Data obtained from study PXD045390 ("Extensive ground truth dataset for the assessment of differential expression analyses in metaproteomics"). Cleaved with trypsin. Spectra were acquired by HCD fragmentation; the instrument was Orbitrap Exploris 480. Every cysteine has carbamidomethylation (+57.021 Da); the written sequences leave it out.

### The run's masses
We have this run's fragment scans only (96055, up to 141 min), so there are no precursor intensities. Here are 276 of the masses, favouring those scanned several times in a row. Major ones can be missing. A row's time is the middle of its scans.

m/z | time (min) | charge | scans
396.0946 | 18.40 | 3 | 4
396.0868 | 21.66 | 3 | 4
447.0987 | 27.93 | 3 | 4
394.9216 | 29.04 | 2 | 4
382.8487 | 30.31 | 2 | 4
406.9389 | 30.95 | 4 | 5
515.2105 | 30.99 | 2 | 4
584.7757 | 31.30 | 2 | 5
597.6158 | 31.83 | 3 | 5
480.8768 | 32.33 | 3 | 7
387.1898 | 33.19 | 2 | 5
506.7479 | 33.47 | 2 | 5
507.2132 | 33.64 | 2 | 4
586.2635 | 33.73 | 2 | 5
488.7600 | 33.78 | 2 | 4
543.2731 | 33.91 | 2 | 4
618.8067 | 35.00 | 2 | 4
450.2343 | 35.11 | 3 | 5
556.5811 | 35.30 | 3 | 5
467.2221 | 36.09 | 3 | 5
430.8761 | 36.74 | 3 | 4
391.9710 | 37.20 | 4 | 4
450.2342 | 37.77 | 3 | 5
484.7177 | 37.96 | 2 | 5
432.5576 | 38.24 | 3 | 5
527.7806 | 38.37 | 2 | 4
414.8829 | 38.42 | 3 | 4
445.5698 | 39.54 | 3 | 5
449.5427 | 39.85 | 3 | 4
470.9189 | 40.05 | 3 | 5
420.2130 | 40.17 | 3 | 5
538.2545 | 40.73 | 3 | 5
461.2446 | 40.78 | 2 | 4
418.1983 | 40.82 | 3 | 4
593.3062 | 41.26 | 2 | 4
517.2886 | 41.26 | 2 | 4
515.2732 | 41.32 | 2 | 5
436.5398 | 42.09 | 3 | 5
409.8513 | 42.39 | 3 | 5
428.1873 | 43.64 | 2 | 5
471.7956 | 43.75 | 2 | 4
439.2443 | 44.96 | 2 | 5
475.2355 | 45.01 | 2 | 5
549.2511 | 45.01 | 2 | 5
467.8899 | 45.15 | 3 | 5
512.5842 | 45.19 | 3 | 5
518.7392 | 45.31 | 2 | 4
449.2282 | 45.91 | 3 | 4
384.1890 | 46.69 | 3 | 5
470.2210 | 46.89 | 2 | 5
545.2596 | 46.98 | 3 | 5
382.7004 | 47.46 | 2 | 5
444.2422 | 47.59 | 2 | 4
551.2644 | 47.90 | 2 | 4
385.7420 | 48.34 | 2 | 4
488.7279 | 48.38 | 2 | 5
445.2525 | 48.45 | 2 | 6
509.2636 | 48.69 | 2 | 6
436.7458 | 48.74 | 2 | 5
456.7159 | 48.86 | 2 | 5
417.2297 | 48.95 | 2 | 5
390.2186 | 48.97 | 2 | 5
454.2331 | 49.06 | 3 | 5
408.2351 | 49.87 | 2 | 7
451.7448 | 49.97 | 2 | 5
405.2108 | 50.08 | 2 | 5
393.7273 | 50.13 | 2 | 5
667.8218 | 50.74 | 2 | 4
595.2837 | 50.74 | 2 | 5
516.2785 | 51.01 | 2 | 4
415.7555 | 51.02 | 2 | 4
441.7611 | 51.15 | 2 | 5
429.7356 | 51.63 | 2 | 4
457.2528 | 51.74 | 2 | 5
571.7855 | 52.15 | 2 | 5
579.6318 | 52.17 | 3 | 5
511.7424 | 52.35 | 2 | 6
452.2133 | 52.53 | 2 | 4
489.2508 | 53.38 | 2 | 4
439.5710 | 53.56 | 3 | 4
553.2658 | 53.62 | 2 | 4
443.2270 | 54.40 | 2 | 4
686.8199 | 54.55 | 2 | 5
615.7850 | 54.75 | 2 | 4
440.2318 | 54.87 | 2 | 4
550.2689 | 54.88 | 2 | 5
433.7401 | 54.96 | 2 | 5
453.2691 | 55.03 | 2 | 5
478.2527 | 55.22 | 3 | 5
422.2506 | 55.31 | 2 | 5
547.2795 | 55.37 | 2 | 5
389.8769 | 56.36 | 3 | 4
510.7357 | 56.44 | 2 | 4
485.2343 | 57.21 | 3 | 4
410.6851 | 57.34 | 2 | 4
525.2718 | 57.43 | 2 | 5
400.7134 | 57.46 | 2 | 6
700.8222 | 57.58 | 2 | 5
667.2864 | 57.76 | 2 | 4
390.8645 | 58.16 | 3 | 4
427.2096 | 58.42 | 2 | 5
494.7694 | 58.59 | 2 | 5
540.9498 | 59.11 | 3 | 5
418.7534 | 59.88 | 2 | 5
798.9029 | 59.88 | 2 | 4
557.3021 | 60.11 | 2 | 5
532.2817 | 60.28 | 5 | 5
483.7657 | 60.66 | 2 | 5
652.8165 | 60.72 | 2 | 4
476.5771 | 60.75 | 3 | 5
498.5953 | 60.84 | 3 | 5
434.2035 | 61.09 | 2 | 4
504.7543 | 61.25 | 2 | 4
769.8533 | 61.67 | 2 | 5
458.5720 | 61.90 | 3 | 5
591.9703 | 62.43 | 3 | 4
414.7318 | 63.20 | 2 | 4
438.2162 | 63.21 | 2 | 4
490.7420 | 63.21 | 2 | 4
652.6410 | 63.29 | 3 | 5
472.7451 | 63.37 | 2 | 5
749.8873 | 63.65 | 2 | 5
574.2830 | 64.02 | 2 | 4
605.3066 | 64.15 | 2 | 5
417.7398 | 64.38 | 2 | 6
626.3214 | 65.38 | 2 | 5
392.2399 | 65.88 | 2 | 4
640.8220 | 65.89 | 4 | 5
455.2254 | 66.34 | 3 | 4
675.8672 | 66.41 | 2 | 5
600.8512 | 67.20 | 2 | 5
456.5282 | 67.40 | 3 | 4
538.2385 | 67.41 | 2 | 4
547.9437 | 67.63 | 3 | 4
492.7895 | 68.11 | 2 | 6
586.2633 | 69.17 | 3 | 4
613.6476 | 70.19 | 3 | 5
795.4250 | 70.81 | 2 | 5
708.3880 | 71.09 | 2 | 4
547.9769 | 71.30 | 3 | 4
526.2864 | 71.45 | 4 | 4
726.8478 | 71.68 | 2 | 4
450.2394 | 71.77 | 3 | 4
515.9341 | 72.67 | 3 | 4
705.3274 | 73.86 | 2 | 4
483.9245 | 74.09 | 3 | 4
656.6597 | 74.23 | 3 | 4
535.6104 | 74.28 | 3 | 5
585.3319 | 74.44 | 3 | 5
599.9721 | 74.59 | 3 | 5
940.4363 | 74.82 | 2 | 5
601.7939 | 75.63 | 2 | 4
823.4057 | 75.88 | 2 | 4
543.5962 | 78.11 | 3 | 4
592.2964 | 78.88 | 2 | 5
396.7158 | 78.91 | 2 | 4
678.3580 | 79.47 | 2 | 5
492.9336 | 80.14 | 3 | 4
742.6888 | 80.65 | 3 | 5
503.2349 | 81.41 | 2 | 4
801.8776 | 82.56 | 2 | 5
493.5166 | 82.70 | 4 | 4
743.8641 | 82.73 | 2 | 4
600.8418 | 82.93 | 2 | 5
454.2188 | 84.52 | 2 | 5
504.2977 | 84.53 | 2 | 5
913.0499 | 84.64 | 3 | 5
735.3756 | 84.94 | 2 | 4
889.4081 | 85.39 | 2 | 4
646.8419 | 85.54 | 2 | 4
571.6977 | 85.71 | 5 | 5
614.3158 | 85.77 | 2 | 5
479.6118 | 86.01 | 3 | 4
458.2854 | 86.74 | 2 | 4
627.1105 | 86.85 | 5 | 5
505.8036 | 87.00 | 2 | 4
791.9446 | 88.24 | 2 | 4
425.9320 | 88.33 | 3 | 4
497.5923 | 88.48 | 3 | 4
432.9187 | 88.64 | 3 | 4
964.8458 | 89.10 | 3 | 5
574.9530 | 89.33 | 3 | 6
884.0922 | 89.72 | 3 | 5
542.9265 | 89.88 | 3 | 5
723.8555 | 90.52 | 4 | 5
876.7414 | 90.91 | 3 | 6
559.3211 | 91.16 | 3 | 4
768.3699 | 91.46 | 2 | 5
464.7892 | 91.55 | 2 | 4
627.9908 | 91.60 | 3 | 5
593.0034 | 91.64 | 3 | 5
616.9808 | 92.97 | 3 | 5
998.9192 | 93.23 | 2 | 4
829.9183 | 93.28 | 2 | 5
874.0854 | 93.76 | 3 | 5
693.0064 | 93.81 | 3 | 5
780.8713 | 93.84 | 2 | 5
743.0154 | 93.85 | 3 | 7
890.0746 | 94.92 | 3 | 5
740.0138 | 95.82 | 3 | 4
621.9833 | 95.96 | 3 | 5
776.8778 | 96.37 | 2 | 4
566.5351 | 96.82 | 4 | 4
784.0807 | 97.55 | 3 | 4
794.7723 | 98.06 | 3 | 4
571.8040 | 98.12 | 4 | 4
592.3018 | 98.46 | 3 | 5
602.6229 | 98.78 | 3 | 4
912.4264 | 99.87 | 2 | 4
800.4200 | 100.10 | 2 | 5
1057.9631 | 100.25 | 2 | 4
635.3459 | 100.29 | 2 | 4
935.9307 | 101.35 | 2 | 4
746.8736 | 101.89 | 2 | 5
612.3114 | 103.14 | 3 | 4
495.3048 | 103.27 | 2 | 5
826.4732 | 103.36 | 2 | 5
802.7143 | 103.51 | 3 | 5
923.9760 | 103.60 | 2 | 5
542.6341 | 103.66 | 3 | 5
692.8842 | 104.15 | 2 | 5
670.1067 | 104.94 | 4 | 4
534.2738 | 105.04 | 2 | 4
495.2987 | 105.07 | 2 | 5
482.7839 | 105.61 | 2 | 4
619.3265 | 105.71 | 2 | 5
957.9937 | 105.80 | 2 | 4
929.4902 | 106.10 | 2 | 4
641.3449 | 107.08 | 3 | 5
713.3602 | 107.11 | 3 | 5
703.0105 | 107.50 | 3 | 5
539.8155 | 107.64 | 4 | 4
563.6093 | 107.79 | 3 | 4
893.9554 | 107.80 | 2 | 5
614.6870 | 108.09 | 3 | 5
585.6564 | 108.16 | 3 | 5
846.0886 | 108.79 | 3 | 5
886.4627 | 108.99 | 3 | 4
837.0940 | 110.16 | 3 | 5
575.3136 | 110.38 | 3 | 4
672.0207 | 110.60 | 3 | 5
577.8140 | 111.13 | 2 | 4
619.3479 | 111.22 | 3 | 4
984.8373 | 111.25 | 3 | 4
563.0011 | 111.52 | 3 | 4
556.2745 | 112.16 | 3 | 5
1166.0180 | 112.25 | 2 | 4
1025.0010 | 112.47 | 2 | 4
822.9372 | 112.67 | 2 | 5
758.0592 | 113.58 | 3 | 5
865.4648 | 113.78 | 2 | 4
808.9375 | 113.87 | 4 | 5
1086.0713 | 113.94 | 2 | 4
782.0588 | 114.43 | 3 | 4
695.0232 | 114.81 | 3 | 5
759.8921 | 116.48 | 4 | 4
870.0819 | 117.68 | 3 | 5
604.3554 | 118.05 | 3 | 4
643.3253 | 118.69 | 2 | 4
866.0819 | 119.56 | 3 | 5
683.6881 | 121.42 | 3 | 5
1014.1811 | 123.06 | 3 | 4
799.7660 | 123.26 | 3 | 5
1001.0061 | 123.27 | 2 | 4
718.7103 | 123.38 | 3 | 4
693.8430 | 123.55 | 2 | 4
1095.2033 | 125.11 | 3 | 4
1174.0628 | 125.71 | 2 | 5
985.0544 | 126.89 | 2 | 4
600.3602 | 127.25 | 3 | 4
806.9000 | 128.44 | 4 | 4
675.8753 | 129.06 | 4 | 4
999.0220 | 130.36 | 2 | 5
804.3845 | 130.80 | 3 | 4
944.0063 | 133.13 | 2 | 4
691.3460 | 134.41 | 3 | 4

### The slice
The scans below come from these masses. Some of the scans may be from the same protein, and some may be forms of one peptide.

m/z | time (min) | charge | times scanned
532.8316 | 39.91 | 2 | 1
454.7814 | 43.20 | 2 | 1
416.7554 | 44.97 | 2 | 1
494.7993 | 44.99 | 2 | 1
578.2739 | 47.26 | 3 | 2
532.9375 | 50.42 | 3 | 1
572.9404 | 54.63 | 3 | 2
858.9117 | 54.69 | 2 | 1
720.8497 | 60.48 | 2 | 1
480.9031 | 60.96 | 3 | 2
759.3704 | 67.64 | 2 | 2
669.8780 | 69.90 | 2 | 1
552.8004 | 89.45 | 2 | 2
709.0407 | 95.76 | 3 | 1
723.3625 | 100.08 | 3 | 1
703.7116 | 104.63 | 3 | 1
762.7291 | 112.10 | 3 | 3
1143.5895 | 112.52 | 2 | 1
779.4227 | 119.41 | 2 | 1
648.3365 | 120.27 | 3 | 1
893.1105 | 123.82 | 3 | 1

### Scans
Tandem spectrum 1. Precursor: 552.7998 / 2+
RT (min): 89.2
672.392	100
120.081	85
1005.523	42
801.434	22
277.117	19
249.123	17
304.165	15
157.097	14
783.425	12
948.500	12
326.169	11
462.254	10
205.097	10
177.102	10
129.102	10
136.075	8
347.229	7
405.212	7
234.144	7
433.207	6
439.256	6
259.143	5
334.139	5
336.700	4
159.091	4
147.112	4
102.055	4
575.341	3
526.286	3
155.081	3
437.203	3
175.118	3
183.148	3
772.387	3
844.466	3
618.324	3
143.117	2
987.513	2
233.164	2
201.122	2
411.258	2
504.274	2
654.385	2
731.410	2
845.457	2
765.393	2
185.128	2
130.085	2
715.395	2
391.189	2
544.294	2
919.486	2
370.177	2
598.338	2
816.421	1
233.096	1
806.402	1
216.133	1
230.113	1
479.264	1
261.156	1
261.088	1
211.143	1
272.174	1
Identified fragments:
mz,ion
147.112,y1
234.144,y2
347.229,y3
462.254,y4
575.341,y5
672.392,y6
336.700,y6++
801.434,y7
948.500,y8
1005.523,y9
157.097,b2
304.165,b3
433.207,b4
130.085,y1-NH3
216.133,y2-H2O
654.385,y6-H2O
783.425,y7-H2O
987.513,y9-H2O
129.102,a2
405.212,a4
177.102,internal-GF-CO
183.148,internal-PI-CO
201.122,internal-LS
205.097,internal-GF
211.143,internal-PI
249.123,internal-FE-CO
277.117,internal-FE
326.169,internal-PID
334.139,internal-GFE
439.256,internal-PIDL
526.286,internal-PIDLS
102.055,imm E
120.081,imm F
Sequence: VGFEPIDLSK (99%)

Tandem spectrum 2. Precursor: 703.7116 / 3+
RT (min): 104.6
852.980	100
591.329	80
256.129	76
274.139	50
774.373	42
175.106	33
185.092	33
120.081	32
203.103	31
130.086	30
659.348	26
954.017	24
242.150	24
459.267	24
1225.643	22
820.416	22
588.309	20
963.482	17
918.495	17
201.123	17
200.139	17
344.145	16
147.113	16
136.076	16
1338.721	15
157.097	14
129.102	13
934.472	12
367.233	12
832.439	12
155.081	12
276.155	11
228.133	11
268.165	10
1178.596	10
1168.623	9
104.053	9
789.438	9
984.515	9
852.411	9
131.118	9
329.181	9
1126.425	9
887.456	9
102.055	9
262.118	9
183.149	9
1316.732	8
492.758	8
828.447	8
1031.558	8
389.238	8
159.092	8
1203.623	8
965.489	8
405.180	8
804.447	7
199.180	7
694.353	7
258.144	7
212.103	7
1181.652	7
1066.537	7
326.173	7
Identified fragments:
mz,ion
147.113,y1
276.155,y2
389.238,y3
789.438,y7
1031.558,y9
1168.623,y10
1225.643,y11
1338.721,y12
804.447,y15++
852.980,y16++
918.495,y17++
954.017,y18++
203.103,b2
274.139,b3
405.180,b4
129.102,y1-H2O
130.086,y1-NH3
258.144,y2-H2O
185.092,b2-H2O
256.129,b3-H2O
175.106,a2
155.081,internal-PG
268.165,internal-PGL
367.233,internal-PGLV
102.055,imm E
104.053,imm M
Sequence: TTAMPGLVLGHEITGEIIEK (99%)
Probable second peptide in the scan: GGFYDLDDEGGPLDAEGQVR (3+), giving b3 262.118, y4 459.267, y5 588.309, y6 659.348, y7 774.373, y8 887.456, y9 984.515, b11 1126.425

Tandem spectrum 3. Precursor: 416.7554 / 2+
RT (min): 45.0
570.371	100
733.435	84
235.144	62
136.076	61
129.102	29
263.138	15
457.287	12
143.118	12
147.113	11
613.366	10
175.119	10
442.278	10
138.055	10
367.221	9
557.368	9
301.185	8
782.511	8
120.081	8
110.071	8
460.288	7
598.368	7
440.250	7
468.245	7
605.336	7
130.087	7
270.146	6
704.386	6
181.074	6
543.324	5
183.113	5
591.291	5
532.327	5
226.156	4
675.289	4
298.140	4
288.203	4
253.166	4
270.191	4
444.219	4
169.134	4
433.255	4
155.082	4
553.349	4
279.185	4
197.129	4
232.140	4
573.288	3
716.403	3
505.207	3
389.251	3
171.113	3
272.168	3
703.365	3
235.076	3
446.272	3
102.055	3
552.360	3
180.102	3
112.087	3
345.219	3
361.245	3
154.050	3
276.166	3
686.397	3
Identified fragments:
mz,ion
147.113,y1
301.185,y3
457.287,y4
570.371,y5
733.435,y6
367.221,y6++
263.138,b2
532.327,b4
686.397,b6
129.102,y1-H2O
130.087,y1-NH3
553.349,y5-NH3
716.403,y6-NH3
235.144,a2
155.082,internal-PG
270.191,internal-LR
433.255,internal-YLR
112.087,imm R-NH3
136.076,imm Y
Sequence: VYLRPGK (98%)

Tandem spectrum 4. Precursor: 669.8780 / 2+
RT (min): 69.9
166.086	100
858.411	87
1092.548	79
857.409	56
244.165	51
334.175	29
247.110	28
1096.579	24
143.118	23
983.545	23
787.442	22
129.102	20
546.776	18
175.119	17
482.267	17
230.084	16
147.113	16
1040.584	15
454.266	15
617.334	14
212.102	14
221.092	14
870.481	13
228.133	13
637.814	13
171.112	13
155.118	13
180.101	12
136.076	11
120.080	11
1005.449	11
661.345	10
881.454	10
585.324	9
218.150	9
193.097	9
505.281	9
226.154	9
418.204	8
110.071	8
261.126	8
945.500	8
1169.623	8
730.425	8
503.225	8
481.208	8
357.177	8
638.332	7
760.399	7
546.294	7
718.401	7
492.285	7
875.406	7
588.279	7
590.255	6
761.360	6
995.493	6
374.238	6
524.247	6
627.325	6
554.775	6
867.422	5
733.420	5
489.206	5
Identified fragments:
mz,ion
175.119,y1
546.294,y6
617.334,y7
730.425,y8
787.442,y9
492.285,y11++
1040.584,y12
171.112,b2
228.133,b3
143.118,a2
Sequence: VAGAGPVGLAAAASAR (99%)

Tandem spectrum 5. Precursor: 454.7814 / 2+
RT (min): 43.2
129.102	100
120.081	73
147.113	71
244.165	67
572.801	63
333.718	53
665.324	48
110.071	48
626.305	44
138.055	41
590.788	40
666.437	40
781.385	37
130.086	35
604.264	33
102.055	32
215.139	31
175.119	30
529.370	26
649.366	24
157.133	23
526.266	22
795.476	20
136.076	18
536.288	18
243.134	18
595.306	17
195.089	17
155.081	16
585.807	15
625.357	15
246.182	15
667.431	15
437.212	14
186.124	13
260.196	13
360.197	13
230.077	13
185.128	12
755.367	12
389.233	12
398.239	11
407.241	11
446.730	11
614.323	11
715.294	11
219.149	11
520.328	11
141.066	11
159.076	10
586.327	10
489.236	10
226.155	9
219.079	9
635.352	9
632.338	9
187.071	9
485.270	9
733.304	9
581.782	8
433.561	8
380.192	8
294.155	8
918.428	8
Identified fragments:
mz,ion
147.113,y1
260.196,y2
529.370,y5
333.718,y6++
795.476,y7
398.239,y7++
243.134,b2
380.192,b3
437.212,b4
649.366,b6
129.102,y1-H2O
130.086,y1-NH3
389.233,y7-H2O++
215.139,a2
294.155,internal-HGV
407.241,internal-HGVI
102.055,imm E
110.071,imm H
Sequence: IEHGVILK (99%)
Probable second peptide in the scan: KLDQFEDENAR (3+), giving y1 175.119, y3 360.197, b4 485.270, y5 604.264, b5 632.338

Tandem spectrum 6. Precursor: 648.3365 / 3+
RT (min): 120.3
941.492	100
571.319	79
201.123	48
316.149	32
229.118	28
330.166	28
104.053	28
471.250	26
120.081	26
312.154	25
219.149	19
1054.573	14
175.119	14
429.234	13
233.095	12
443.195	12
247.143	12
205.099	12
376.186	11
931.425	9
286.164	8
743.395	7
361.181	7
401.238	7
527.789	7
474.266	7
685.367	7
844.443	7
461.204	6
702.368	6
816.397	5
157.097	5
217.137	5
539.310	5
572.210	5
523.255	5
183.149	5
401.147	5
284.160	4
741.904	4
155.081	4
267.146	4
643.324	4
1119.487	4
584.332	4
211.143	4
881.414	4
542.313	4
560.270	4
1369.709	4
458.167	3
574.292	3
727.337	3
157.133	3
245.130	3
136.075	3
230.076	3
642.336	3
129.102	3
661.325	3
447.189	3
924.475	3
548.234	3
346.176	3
Identified fragments:
mz,ion
175.119,y1
539.310,y5
743.395,y7
844.443,y8
941.492,y9
471.250,y9++
1054.573,y10
527.789,y10++
584.332,y11++
1369.709,y13
685.367,y13++
741.904,y14++
229.118,b2
330.166,b3
461.204,b4
574.292,b5
661.325,b6
924.475,y9-NH3
312.154,b3-H2O
443.195,b4-H2O
201.123,a2
642.336,p-H2O+++
183.149,internal-LP-CO
205.099,internal-TM-CO
211.143,internal-LP
217.137,internal-ML-CO
233.095,internal-TM
245.130,internal-ML
316.149,internal-LSD
346.176,internal-LTM
429.234,internal-LSDI
447.189,internal-MLSD
104.053,imm M
120.081,imm F
Sequence: DLTMLSDILPTGFHGAVR (99%)
Probable second peptide in the scan: FVEFFGPGMDNMPLADR (3+), giving b2 247.143, y3 361.181, b3 376.186, y4 474.266, b4 523.255, y5 571.319, b6 727.337, y7 816.397, b8 881.414, y8 931.425, y10 1119.487

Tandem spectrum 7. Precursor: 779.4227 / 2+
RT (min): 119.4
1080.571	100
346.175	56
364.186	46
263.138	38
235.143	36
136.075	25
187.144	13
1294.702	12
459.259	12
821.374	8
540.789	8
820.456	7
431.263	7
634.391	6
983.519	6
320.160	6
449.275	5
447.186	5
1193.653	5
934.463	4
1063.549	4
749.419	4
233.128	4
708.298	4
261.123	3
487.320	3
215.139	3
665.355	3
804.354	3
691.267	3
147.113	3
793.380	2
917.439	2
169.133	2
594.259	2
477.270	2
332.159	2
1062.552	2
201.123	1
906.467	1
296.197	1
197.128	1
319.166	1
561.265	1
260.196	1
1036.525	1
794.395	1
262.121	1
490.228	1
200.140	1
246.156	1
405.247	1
Identified fragments:
mz,ion
147.113,y1
260.196,y2
487.320,y4
634.391,y5
749.419,y6
820.456,y7
983.519,y8
1080.571,y9
540.789,y9++
1193.653,y10
1294.702,y11
263.138,b2
364.186,b3
477.270,b4
1062.552,y9-H2O
1063.549,y9-NH3
346.175,b3-H2O
459.259,b4-H2O
235.143,a2
449.275,a4
187.144,internal-TI-CO
197.128,internal-TI-H2O
201.123,internal-VT
215.139,internal-TI
233.128,internal-PY-CO
261.123,internal-PY
332.159,internal-PYA
447.186,internal-PYAD
490.228,internal-DFNL
594.259,internal-PYADF
708.298,internal-PYADFN
136.075,imm Y
Sequence: YVTIPYADFNLLK selected as M+1 (99%)

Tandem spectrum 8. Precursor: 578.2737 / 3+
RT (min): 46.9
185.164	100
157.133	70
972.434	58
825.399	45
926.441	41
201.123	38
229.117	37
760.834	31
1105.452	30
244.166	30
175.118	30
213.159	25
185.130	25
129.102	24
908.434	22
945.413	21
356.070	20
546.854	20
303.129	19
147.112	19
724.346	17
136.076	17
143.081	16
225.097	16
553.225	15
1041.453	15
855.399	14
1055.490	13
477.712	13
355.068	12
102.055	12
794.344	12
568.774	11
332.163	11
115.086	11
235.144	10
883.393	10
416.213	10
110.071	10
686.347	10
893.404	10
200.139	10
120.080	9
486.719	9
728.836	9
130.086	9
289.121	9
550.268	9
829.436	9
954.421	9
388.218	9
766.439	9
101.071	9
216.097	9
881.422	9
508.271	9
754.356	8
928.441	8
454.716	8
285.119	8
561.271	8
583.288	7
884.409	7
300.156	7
Identified fragments:
mz,ion
175.118,y1
686.347,y5
945.413,y8
1105.452,y9
553.225,y9++
760.834,y13++
213.159,b2
881.422,y8-CH4SO
1041.453,y9-CH4SO
728.836,y13-CH4SO++
185.164,a2
285.119,internal-STN-H2O
303.129,internal-STN
416.213,internal-ISTN
101.071,imm Q
110.071,imm H
Sequence: VISTNICGSDQHM[Oxidation]VR (90%)
Probable second peptide in the scan: AIM[Oxidation]TTDTYPK (2+), giving y1 147.112, b2 185.130, y2 244.166, b3 332.163, y6 724.346, y7 825.399, y8 972.434

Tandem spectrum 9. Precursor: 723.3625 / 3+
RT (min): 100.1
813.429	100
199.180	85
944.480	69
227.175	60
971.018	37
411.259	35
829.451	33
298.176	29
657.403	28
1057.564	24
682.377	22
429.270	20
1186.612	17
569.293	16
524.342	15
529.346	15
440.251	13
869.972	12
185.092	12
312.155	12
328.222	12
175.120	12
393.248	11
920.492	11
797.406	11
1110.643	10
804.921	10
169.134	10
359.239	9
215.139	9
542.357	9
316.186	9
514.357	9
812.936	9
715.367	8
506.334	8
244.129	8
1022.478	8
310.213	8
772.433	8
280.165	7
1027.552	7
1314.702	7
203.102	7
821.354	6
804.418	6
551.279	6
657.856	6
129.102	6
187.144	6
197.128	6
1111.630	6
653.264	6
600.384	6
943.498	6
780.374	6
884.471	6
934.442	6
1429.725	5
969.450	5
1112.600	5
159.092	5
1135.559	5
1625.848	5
Identified fragments:
mz,ion
175.120,y1
780.374,y6
1022.478,y8
1135.559,y9
653.264,b7
821.354,b9
934.442,b10
1625.848,y14-H2O
813.429,y14-H2O++
Sequence: GHSGGEQPAIVLNQMMEITR (90%)

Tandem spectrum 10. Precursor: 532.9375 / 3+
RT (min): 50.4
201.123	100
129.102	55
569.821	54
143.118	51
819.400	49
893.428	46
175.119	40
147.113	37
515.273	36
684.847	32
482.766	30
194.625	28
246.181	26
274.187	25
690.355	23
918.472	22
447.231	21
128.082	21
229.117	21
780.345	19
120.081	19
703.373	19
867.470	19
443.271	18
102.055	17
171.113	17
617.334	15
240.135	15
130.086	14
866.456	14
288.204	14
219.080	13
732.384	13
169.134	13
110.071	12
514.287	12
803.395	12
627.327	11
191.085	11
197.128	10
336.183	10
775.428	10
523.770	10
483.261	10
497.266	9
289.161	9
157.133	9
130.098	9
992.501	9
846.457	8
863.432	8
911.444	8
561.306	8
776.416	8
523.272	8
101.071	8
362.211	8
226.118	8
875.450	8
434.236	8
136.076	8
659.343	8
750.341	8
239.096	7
Identified fragments:
mz,ion
175.119,y1
194.625,y3++
336.183,y6++
569.821,y10++
627.327,y11++
684.847,y12++
229.117,b2
561.306,y10-NH3++
732.384,y13-H2O++
201.123,a2
102.055,imm E
Sequence: DIDDPKLEAPDGRR (90%)

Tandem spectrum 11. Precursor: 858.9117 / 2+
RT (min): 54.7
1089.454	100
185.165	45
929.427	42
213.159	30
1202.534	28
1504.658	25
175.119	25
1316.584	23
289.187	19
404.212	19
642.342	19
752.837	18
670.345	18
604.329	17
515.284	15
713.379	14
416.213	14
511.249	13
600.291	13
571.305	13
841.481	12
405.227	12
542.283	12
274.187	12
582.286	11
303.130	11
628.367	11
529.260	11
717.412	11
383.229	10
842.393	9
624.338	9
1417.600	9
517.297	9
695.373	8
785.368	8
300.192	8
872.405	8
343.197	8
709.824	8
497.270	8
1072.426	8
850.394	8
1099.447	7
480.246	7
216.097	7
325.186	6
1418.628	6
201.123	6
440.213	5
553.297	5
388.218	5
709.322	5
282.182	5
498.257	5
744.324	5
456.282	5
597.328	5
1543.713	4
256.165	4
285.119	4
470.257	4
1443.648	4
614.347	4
Against scan 8, the neutral mass is about 15.99 Da lighter. Recurring here: scan 8's b2 and y1. Moved by the same mass, divided by the ion's charge: that scan's y5 to 670.345, y8 to 929.427, y9 to 1089.454, y13++ to 752.837.
Identified fragments:
mz,ion
175.119,y1
274.187,y2
405.227,y3
542.283,y4
670.345,y5
785.368,y6
872.405,y7
929.427,y8
1089.454,y9
1202.534,y10
1316.584,y11
709.322,y12++
1504.658,y13
752.837,y13++
213.159,b2
300.192,b3
515.284,b5
628.367,b6
1443.648,b13
1072.426,y9-NH3
744.324,y13-NH3++
282.182,b3-H2O
383.229,b4-H2O
497.270,b5-H2O
498.257,b5-NH3
185.165,a2
850.394,p-NH3++
201.123,internal-IS
216.097,internal-TN
285.119,internal-STN-H2O
303.130,internal-STN
416.213,internal-ISTN
709.824,y12++ isotope
Sequence: VISTNICGSDQHMVR (99%)

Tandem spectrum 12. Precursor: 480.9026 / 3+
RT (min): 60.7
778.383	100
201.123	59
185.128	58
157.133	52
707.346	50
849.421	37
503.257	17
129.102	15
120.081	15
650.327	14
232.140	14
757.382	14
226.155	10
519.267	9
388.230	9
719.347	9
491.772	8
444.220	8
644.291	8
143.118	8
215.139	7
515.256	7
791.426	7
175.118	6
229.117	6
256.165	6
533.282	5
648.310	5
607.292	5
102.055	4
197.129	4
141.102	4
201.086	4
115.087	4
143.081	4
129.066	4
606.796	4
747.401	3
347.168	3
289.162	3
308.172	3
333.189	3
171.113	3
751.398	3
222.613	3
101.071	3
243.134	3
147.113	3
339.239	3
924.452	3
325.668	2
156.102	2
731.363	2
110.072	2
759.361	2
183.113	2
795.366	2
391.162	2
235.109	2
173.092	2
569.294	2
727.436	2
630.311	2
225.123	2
Compared with scan 10, this peptide measures about 156.10 Da lighter. Shared peaks include scan 10's b2 and y1. Moved by the same mass, divided by the ion's charge: scan 10's y10++ to 491.772 (y9++ here), y12++ to 606.796 (y11++ here).
Identified fragments:
mz,ion
175.118,y1
232.140,y2
347.168,y3
444.220,y4
222.613,y4++
515.256,y5
757.382,y7
491.772,y9++
606.796,y11++
229.117,b2
201.123,a2
339.239,internal-PKL
102.055,imm E
Sequence: DIDDPKLEAPDGR (99%)
Probable second peptide in the scan: LAAGFDVNR (2+), giving b2 185.128, b3 256.165, y2 289.162, y3 388.230, y4 503.257, y5 650.327, y6 707.346, y7 778.383, y8 849.421

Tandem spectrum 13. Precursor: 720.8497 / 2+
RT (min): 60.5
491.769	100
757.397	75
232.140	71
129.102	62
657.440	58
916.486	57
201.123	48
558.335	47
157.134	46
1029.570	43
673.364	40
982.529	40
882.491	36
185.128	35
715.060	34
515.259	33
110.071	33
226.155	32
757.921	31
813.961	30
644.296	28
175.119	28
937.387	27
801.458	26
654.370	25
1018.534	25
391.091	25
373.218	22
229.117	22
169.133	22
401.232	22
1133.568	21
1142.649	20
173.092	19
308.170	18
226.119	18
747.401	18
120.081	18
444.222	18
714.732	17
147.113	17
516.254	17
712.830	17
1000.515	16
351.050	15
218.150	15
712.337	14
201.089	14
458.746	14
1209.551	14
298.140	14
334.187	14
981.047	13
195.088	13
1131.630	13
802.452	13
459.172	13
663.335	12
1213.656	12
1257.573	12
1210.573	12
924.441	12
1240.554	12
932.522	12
The same neutral mass as scan 12, in a different charge state and at about the same time. The peaks in common include scan 12's b2, y1, y2, y4, y5, y7 and y9++.
Identified fragments:
mz,ion
175.119,y1
232.140,y2
444.222,y4
515.259,y5
644.296,y6
757.397,y7
982.529,y9
491.769,y9++
663.335,y12++
229.117,b2
459.172,b4
1209.551,b11
201.123,a2
712.337,p-NH3++
Sequence: DIDDPKLEAPDGR (99%)
Probable second peptide in the scan: EAPVHLSNVAIIDKDGKPTR (3+), giving b2 201.089, b3 298.140, y3 373.218, y5 558.335, y6 673.364, y7 801.458, y8 916.486, b10 1018.534, y9 1029.570, y10 1142.649

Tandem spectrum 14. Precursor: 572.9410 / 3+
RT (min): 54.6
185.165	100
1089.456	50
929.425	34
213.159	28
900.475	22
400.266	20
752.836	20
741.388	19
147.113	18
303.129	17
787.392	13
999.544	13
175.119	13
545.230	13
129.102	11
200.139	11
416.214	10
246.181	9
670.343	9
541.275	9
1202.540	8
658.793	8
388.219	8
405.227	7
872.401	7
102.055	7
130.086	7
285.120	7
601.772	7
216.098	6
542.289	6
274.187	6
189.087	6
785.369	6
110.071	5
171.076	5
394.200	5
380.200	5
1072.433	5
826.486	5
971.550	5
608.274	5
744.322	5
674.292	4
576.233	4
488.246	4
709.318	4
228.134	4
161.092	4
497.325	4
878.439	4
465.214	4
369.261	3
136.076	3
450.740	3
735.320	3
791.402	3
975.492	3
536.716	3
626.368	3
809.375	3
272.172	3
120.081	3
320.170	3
Same neutral mass as scan 11, in a different charge state and at about the same time. The peaks in common include scan 11's y5, y6, y7, y8, y9, y10, y12++ and y13++.
Identified fragments:
mz,ion
175.119,y1
274.187,y2
405.227,y3
542.289,y4
670.343,y5
785.369,y6
872.401,y7
929.425,y8
465.214,y8++
1089.456,y9
545.230,y9++
1202.540,y10
601.772,y10++
658.793,y11++
709.318,y12++
752.836,y13++
809.375,y14++
213.159,b2
1072.433,y9-NH3
536.716,y9-NH3++
744.322,y13-NH3++
185.165,a2
161.092,internal-ST-CO
171.076,internal-ST-H2O
189.087,internal-ST
200.139,internal-NI-CO
216.098,internal-TN
228.134,internal-NI
285.120,internal-STN-H2O
303.129,internal-STN
416.214,internal-ISTN
110.071,imm H
Sequence: VISTNICGSDQHMVR (99%)
Probable second peptide in the scan: RVLQEDPSEFDPRK (3+), giving y1 147.113, b3 369.261, y3 400.266, b6 741.388, y6 791.402, y7 878.439, y8 975.492

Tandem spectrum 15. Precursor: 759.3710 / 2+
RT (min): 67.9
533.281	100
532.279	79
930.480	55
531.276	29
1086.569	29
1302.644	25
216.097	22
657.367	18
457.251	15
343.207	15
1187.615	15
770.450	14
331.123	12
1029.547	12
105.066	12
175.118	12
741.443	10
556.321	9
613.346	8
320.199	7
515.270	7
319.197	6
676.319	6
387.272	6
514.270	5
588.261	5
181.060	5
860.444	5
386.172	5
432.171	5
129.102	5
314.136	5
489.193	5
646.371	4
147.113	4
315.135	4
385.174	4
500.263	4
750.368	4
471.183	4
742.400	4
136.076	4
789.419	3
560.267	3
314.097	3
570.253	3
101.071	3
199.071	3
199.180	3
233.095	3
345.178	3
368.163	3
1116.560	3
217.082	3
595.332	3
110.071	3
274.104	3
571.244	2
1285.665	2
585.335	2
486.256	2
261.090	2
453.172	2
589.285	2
Identified fragments:
mz,ion
175.118,y1
343.207,y3
457.251,y4
556.321,y5
657.367,y6
770.450,y7
930.480,y8
1029.547,y9
1086.569,y10
1187.615,y11
1302.644,y12
216.097,b2
331.123,b3
432.171,b4
489.193,b5
588.261,b6
199.071,b2-NH3
314.097,b3-NH3
471.183,b5-H2O
570.253,b6-H2O
560.267,a6
750.368,p-H2O++
217.082,internal-DT
274.104,internal-DTG
101.071,imm Q
Sequence: SQDTGVCLTVNPAR (99%)

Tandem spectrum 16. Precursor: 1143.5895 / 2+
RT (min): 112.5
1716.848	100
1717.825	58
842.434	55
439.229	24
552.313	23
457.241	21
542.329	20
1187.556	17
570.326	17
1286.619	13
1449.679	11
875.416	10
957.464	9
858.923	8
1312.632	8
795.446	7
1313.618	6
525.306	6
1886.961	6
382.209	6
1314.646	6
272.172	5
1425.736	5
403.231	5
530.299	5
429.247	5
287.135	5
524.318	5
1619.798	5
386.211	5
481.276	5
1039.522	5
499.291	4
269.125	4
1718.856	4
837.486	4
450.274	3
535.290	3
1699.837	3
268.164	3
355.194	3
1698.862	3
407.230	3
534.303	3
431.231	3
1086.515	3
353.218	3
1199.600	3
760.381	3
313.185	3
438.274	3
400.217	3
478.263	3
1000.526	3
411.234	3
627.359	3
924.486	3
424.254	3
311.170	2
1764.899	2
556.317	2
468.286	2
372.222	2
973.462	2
Identified fragments:
mz,ion
403.231,y4
842.434,y9
957.464,y10
1086.515,y11
1187.556,y12
1286.619,y13
1449.679,y14
1619.798,y16
1716.848,y17
858.923,y17++
1886.961,y19
1000.526,y20++
287.135,b4
400.217,b5
457.241,b6
570.326,b7
837.486,b10
386.211,y4-NH3
1698.862,y17-H2O
1699.837,y17-NH3
269.125,b4-H2O
382.209,b5-H2O
439.229,b6-H2O
552.313,b7-H2O
372.222,a5
429.247,a6
542.329,a7
268.164,internal-GIP
431.231,internal-PGLY
530.299,internal-PGLYV
Sequence: AAGSIGIPGLYVTEDPGAVDNAAK (99%)
Probable second peptide in the scan: AMCTGPELLCLDEPAAGLNPR (2+), giving y2 272.172, y5 556.317, y6 627.359, y8 795.446, y9 924.486, y10 1039.522, y12 1312.632, y16 1764.899

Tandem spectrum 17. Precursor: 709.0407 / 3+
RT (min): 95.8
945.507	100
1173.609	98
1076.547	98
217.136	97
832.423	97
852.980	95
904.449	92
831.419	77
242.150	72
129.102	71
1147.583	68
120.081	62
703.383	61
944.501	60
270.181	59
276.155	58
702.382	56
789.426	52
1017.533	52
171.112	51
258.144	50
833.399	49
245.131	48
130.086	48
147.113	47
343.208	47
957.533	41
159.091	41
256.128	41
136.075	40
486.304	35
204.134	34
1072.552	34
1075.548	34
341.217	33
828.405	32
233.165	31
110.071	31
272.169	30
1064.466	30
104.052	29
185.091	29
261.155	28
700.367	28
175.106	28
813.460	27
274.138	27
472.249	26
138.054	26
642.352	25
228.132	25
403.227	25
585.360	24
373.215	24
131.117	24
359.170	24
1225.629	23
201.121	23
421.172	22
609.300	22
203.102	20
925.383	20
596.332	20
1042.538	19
Compared with scan 2, the neutral mass is about 15.99 Da heavier. The peaks in common include scan 2's b2, b3, y1, y2, y7, y11 and y16++. Moved by the same mass: scan 2's b4 to 421.172.
Identified fragments:
mz,ion
147.113,y1
276.155,y2
789.426,y7
1225.629,y11
852.980,y16++
203.102,b2
274.138,b3
421.172,b4
129.102,y1-H2O
130.086,y1-NH3
258.144,y2-H2O
185.091,b2-H2O
256.128,b3-H2O
1076.547,b11-H2O
175.106,a2
703.383,p-NH3+++
104.052,imm M
110.071,imm H
Sequence: TTAM[Oxidation]PGLVLGHEITGEIIEK (90%)
Probable second peptide in the scan: IGVAMIEGLEAQGK (2+), giving b2 171.112, y2 204.134, b3 270.181, b4 341.217, y4 403.227, y8 831.419, y9 944.501

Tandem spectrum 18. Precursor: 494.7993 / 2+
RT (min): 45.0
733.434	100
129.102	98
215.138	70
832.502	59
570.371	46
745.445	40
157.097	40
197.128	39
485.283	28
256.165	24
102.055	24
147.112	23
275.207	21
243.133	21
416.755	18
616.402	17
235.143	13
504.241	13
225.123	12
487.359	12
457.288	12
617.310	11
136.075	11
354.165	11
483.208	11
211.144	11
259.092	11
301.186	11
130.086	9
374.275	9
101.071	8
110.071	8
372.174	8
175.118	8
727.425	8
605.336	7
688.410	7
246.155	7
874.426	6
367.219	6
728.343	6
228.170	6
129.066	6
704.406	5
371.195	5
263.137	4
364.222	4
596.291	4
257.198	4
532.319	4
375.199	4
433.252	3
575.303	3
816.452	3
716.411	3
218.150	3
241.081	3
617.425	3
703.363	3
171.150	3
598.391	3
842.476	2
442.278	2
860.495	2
Relative to scan 3, the neutral mass is about 156.09 Da heavier. Recurring here: that scan's y1, y3, y4, y5, y6 and y6++. Shifted by that mass: that scan's b4 to 688.410 (b6 here).
Identified fragments:
mz,ion
147.112,y1
301.186,y3
457.288,y4
570.371,y5
733.434,y6
367.219,y6++
832.502,y7
416.755,y7++
157.097,b2
256.165,b3
688.410,b6
130.086,y1-NH3
716.411,y6-NH3
129.102,a2
228.170,a3
235.143,internal-VY-CO
263.137,internal-VY
433.252,internal-YLR
532.319,internal-VYLR
136.075,imm Y
Sequence: GVVYLRPGK (99%)
Probable second peptide in the scan: EIEELVKK (2+), giving b2 243.133, y2 275.207, b3 372.174, y3 374.275, y4 487.359, y5 616.402, y6 745.445

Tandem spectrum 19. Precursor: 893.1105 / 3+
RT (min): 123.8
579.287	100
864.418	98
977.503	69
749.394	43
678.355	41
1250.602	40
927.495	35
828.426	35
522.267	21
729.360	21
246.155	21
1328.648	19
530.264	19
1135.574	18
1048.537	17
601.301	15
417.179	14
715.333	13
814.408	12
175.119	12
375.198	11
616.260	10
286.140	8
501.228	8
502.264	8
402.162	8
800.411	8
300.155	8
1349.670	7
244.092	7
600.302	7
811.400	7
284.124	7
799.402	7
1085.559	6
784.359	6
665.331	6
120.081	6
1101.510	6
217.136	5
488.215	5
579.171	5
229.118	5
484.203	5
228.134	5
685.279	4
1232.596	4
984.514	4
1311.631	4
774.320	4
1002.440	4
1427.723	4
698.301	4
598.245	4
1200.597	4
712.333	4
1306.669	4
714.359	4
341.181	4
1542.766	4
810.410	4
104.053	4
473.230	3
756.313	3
Identified fragments:
mz,ion
175.119,y1
246.155,y2
375.198,y3
522.267,y4
579.287,y5
678.355,y6
749.394,y7
864.418,y8
977.503,y9
1048.537,y10
1135.574,y11
1250.602,y12
1349.670,y13
286.140,b3
417.179,b4
530.264,b5
601.301,b6
729.360,b7
828.426,b8
927.495,b9
984.514,b10
1085.559,b11
1328.648,b13
1427.723,b14
1232.596,y12-H2O
712.333,b7-NH3
810.410,b8-H2O
811.400,b8-NH3
1311.631,b13-NH3
228.134,internal-QV
229.118,internal-EV
244.092,internal-NE
300.155,internal-AID
402.162,internal-GTNE
104.053,imm M
120.081,imm F
Sequence: LGDMIAQVVGTNEVDSAIDAVGFEAR (98%)

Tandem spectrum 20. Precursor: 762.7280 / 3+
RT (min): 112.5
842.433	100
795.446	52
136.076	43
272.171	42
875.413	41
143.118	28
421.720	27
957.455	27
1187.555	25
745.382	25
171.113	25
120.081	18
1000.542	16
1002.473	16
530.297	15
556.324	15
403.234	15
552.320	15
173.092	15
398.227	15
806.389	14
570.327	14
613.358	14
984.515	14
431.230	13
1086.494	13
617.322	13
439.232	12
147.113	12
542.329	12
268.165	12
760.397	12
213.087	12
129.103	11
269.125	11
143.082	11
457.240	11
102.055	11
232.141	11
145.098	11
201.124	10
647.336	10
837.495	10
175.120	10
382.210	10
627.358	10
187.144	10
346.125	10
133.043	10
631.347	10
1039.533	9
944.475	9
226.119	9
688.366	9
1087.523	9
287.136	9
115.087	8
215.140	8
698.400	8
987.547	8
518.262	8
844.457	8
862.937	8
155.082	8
The same neutral mass as scan 16, at another charge and at about the same time. The peaks in common include scan 16's b6, b7, b10, y4, y9, y10, y11 and y12.
Identified fragments:
mz,ion
147.113,y1
145.098,y3++
403.234,y4
518.262,y5
617.322,y6
688.366,y7
745.382,y8
842.433,y9
421.720,y9++
957.455,y10
1086.494,y11
1187.555,y12
143.082,b2
287.136,b4
457.240,b6
570.327,b7
837.495,b10
1000.542,b11
129.103,y1-H2O
201.124,y2-NH3
269.125,b4-H2O
382.210,b5-H2O
439.232,b6-H2O
552.320,b7-H2O
115.087,a2
542.329,a7
143.118,internal-IG-CO
155.082,internal-PG
171.113,internal-IG
213.087,internal-DP
226.119,internal-PGA
268.165,internal-GIP
346.125,internal-TED
431.230,internal-PGLY
530.297,internal-PGLYV
631.347,internal-PGLYVT
102.055,imm E
136.076,imm Y
Sequence: AAGSIGIPGLYVTEDPGAVDNAAK (99%)
Probable second peptide in the scan: AMCTGPELLCLDEPAAGLNPR (3+), giving y1 175.120, y2 272.171, y5 556.324, y6 627.358, y7 698.400, y8 795.446

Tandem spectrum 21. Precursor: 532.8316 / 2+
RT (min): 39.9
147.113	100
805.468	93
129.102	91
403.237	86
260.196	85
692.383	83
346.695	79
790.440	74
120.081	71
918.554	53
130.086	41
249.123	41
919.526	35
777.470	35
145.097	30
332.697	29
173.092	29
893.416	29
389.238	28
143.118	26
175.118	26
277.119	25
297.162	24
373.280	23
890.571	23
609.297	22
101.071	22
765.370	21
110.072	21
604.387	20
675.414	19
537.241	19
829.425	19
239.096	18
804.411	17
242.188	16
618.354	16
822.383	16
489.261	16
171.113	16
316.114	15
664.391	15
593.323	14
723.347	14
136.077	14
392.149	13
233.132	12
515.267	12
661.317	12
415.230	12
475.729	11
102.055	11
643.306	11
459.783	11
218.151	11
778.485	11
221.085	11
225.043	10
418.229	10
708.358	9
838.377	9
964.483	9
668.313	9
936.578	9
Compared with scan 5, the neutral mass is about 156.10 Da heavier. Shared peaks include that scan's y1 and y2. Moved by the same mass: scan 5's b6 to 805.468 (b7 here).
Identified fragments:
mz,ion
147.113,y1
260.196,y2
373.280,y3
297.162,b5++
692.383,b6
346.695,b6++
805.468,b7
403.237,b7++
918.554,b8
459.783,b8++
129.102,y1-H2O
130.086,y1-NH3
242.188,y2-H2O
389.238,y7-H2O++
664.391,a6
777.470,a7
102.055,imm E
110.072,imm H
Sequence: RIEHGVILK (55%)

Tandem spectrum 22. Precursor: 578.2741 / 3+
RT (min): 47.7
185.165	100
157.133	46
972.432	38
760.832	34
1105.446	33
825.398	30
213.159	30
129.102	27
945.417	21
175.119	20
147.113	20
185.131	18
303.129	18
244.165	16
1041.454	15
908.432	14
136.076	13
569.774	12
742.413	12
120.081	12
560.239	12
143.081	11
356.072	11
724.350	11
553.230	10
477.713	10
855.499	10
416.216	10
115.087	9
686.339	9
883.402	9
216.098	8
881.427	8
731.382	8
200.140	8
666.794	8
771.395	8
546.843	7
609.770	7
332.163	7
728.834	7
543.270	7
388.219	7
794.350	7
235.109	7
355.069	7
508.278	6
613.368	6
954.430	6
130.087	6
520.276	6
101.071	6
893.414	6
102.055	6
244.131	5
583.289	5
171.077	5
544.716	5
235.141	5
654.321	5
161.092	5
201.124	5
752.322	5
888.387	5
The same precursor as scan 8. Recurring here: that scan's b2, y1, y5, y8, y9, y9++ and y13++.
Identified fragments:
mz,ion
175.119,y1
686.339,y5
888.387,y7
945.417,y8
1105.446,y9
553.230,y9++
609.770,y10++
666.794,y11++
760.832,y13++
213.159,b2
881.427,y8-CH4SO
1041.454,y9-CH4SO
544.716,y9-NH3++
728.834,y13-CH4SO++
752.322,y13-NH3++
185.165,a2
303.129,internal-STN
416.216,internal-ISTN
101.071,imm Q
Sequence: VISTNICGSDQHM[Oxidation]VR (99%)
Probable second peptide in the scan: AIM[Oxidation]TTDTYPK (2+), giving y1 147.113, y2 244.165, b3 332.163, y4 508.278, y6 724.350, y7 825.398, y8 972.432

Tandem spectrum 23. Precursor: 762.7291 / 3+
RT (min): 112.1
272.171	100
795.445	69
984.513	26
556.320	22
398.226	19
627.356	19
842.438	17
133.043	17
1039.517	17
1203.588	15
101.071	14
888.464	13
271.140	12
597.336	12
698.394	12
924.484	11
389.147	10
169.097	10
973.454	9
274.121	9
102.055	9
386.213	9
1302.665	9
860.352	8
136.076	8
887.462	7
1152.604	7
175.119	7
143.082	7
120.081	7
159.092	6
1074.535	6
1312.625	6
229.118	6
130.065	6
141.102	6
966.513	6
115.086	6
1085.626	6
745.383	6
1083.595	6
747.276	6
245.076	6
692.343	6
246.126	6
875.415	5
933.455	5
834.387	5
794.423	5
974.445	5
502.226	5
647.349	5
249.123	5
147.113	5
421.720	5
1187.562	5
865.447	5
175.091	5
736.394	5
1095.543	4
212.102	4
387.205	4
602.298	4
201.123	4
Same precursor as scan 20 and at about the same time. Shared peaks include scan 20's b2, y1, y8, y9, y9++ and y12.
Identified fragments:
mz,ion
147.113,y1
745.383,y8
842.438,y9
421.720,y9++
1187.562,y12
143.082,b2
201.123,y2-NH3
115.086,a2
102.055,imm E
136.076,imm Y
Sequence: AAGSIGIPGLYVTEDPGAVDNAAK (60%)
Probable second peptide in the scan: AMCTGPELLCLDEPAAGLNPR (3+), giving y1 175.119, y2 272.171, y3 386.213, y5 556.320, y6 627.356, y7 698.394, b7 747.276, y8 795.445, y9 924.484, b9 973.454, y10 1039.517, y11 1152.604, y12 1312.625

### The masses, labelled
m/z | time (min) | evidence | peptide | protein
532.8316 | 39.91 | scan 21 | RIEHGVILK (uncertain) | fdhA, if the peptide is right
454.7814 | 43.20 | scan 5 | IEHGVILK | fdhA
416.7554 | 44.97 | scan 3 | VYLRPGK | fdhA
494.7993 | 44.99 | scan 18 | GVVYLRPGK | fdhA
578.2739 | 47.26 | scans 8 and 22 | VISTNICGSDQHM[Oxidation]VR | fdhA
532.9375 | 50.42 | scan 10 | DIDDPKLEAPDGRR | fdhA
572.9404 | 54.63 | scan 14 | VISTNICGSDQHMVR | fdhA
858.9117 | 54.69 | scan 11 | VISTNICGSDQHMVR | fdhA
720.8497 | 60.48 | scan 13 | DIDDPKLEAPDGR | fdhA
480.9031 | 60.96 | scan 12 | DIDDPKLEAPDGR | fdhA
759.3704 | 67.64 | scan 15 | SQDTGVCLTVNPAR | fdhA
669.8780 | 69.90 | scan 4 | VAGAGPVGLAAAASAR | fdhA
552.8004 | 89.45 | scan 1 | VGFEPIDLSK | fdhA
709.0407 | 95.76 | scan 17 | TTAM[Oxidation]PGLVLGHEITGEIIEK | fdhA
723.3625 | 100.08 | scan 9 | GHSGGEQPAIVLNQMMEITR | fdhA
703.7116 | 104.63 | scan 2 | TTAMPGLVLGHEITGEIIEK | fdhA
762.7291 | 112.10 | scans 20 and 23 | AAGSIGIPGLYVTEDPGAVDNAAK | fdhA
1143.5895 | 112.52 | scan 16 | AAGSIGIPGLYVTEDPGAVDNAAK | fdhA
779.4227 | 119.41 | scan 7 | YVTIPYADFNLLK selected as M+1 | fdhA
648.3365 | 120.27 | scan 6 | DLTMLSDILPTGFHGAVR | fdhA
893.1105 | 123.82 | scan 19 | LGDMIAQVVGTNEVDSAIDAVGFEAR | fdhA

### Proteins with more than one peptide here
- Scans 1, 2, 3, 4, 5, 6, 7, 8, 9, 10, 11, 12, 13, 14, 15, 16, 17, 18, 19, 20 and 22: 15 peptides of Glutathione-independent formaldehyde dehydrogenase (fdhA, Q1M7D6, Rhizobium johnstonii). These scans cover residues 6-14, 19-55, 58-77, 106-119, 139-151, 164-181, 192-207, 230-239 and 243-312 of its 396 residues. Scans 21 and 23 may belong here too.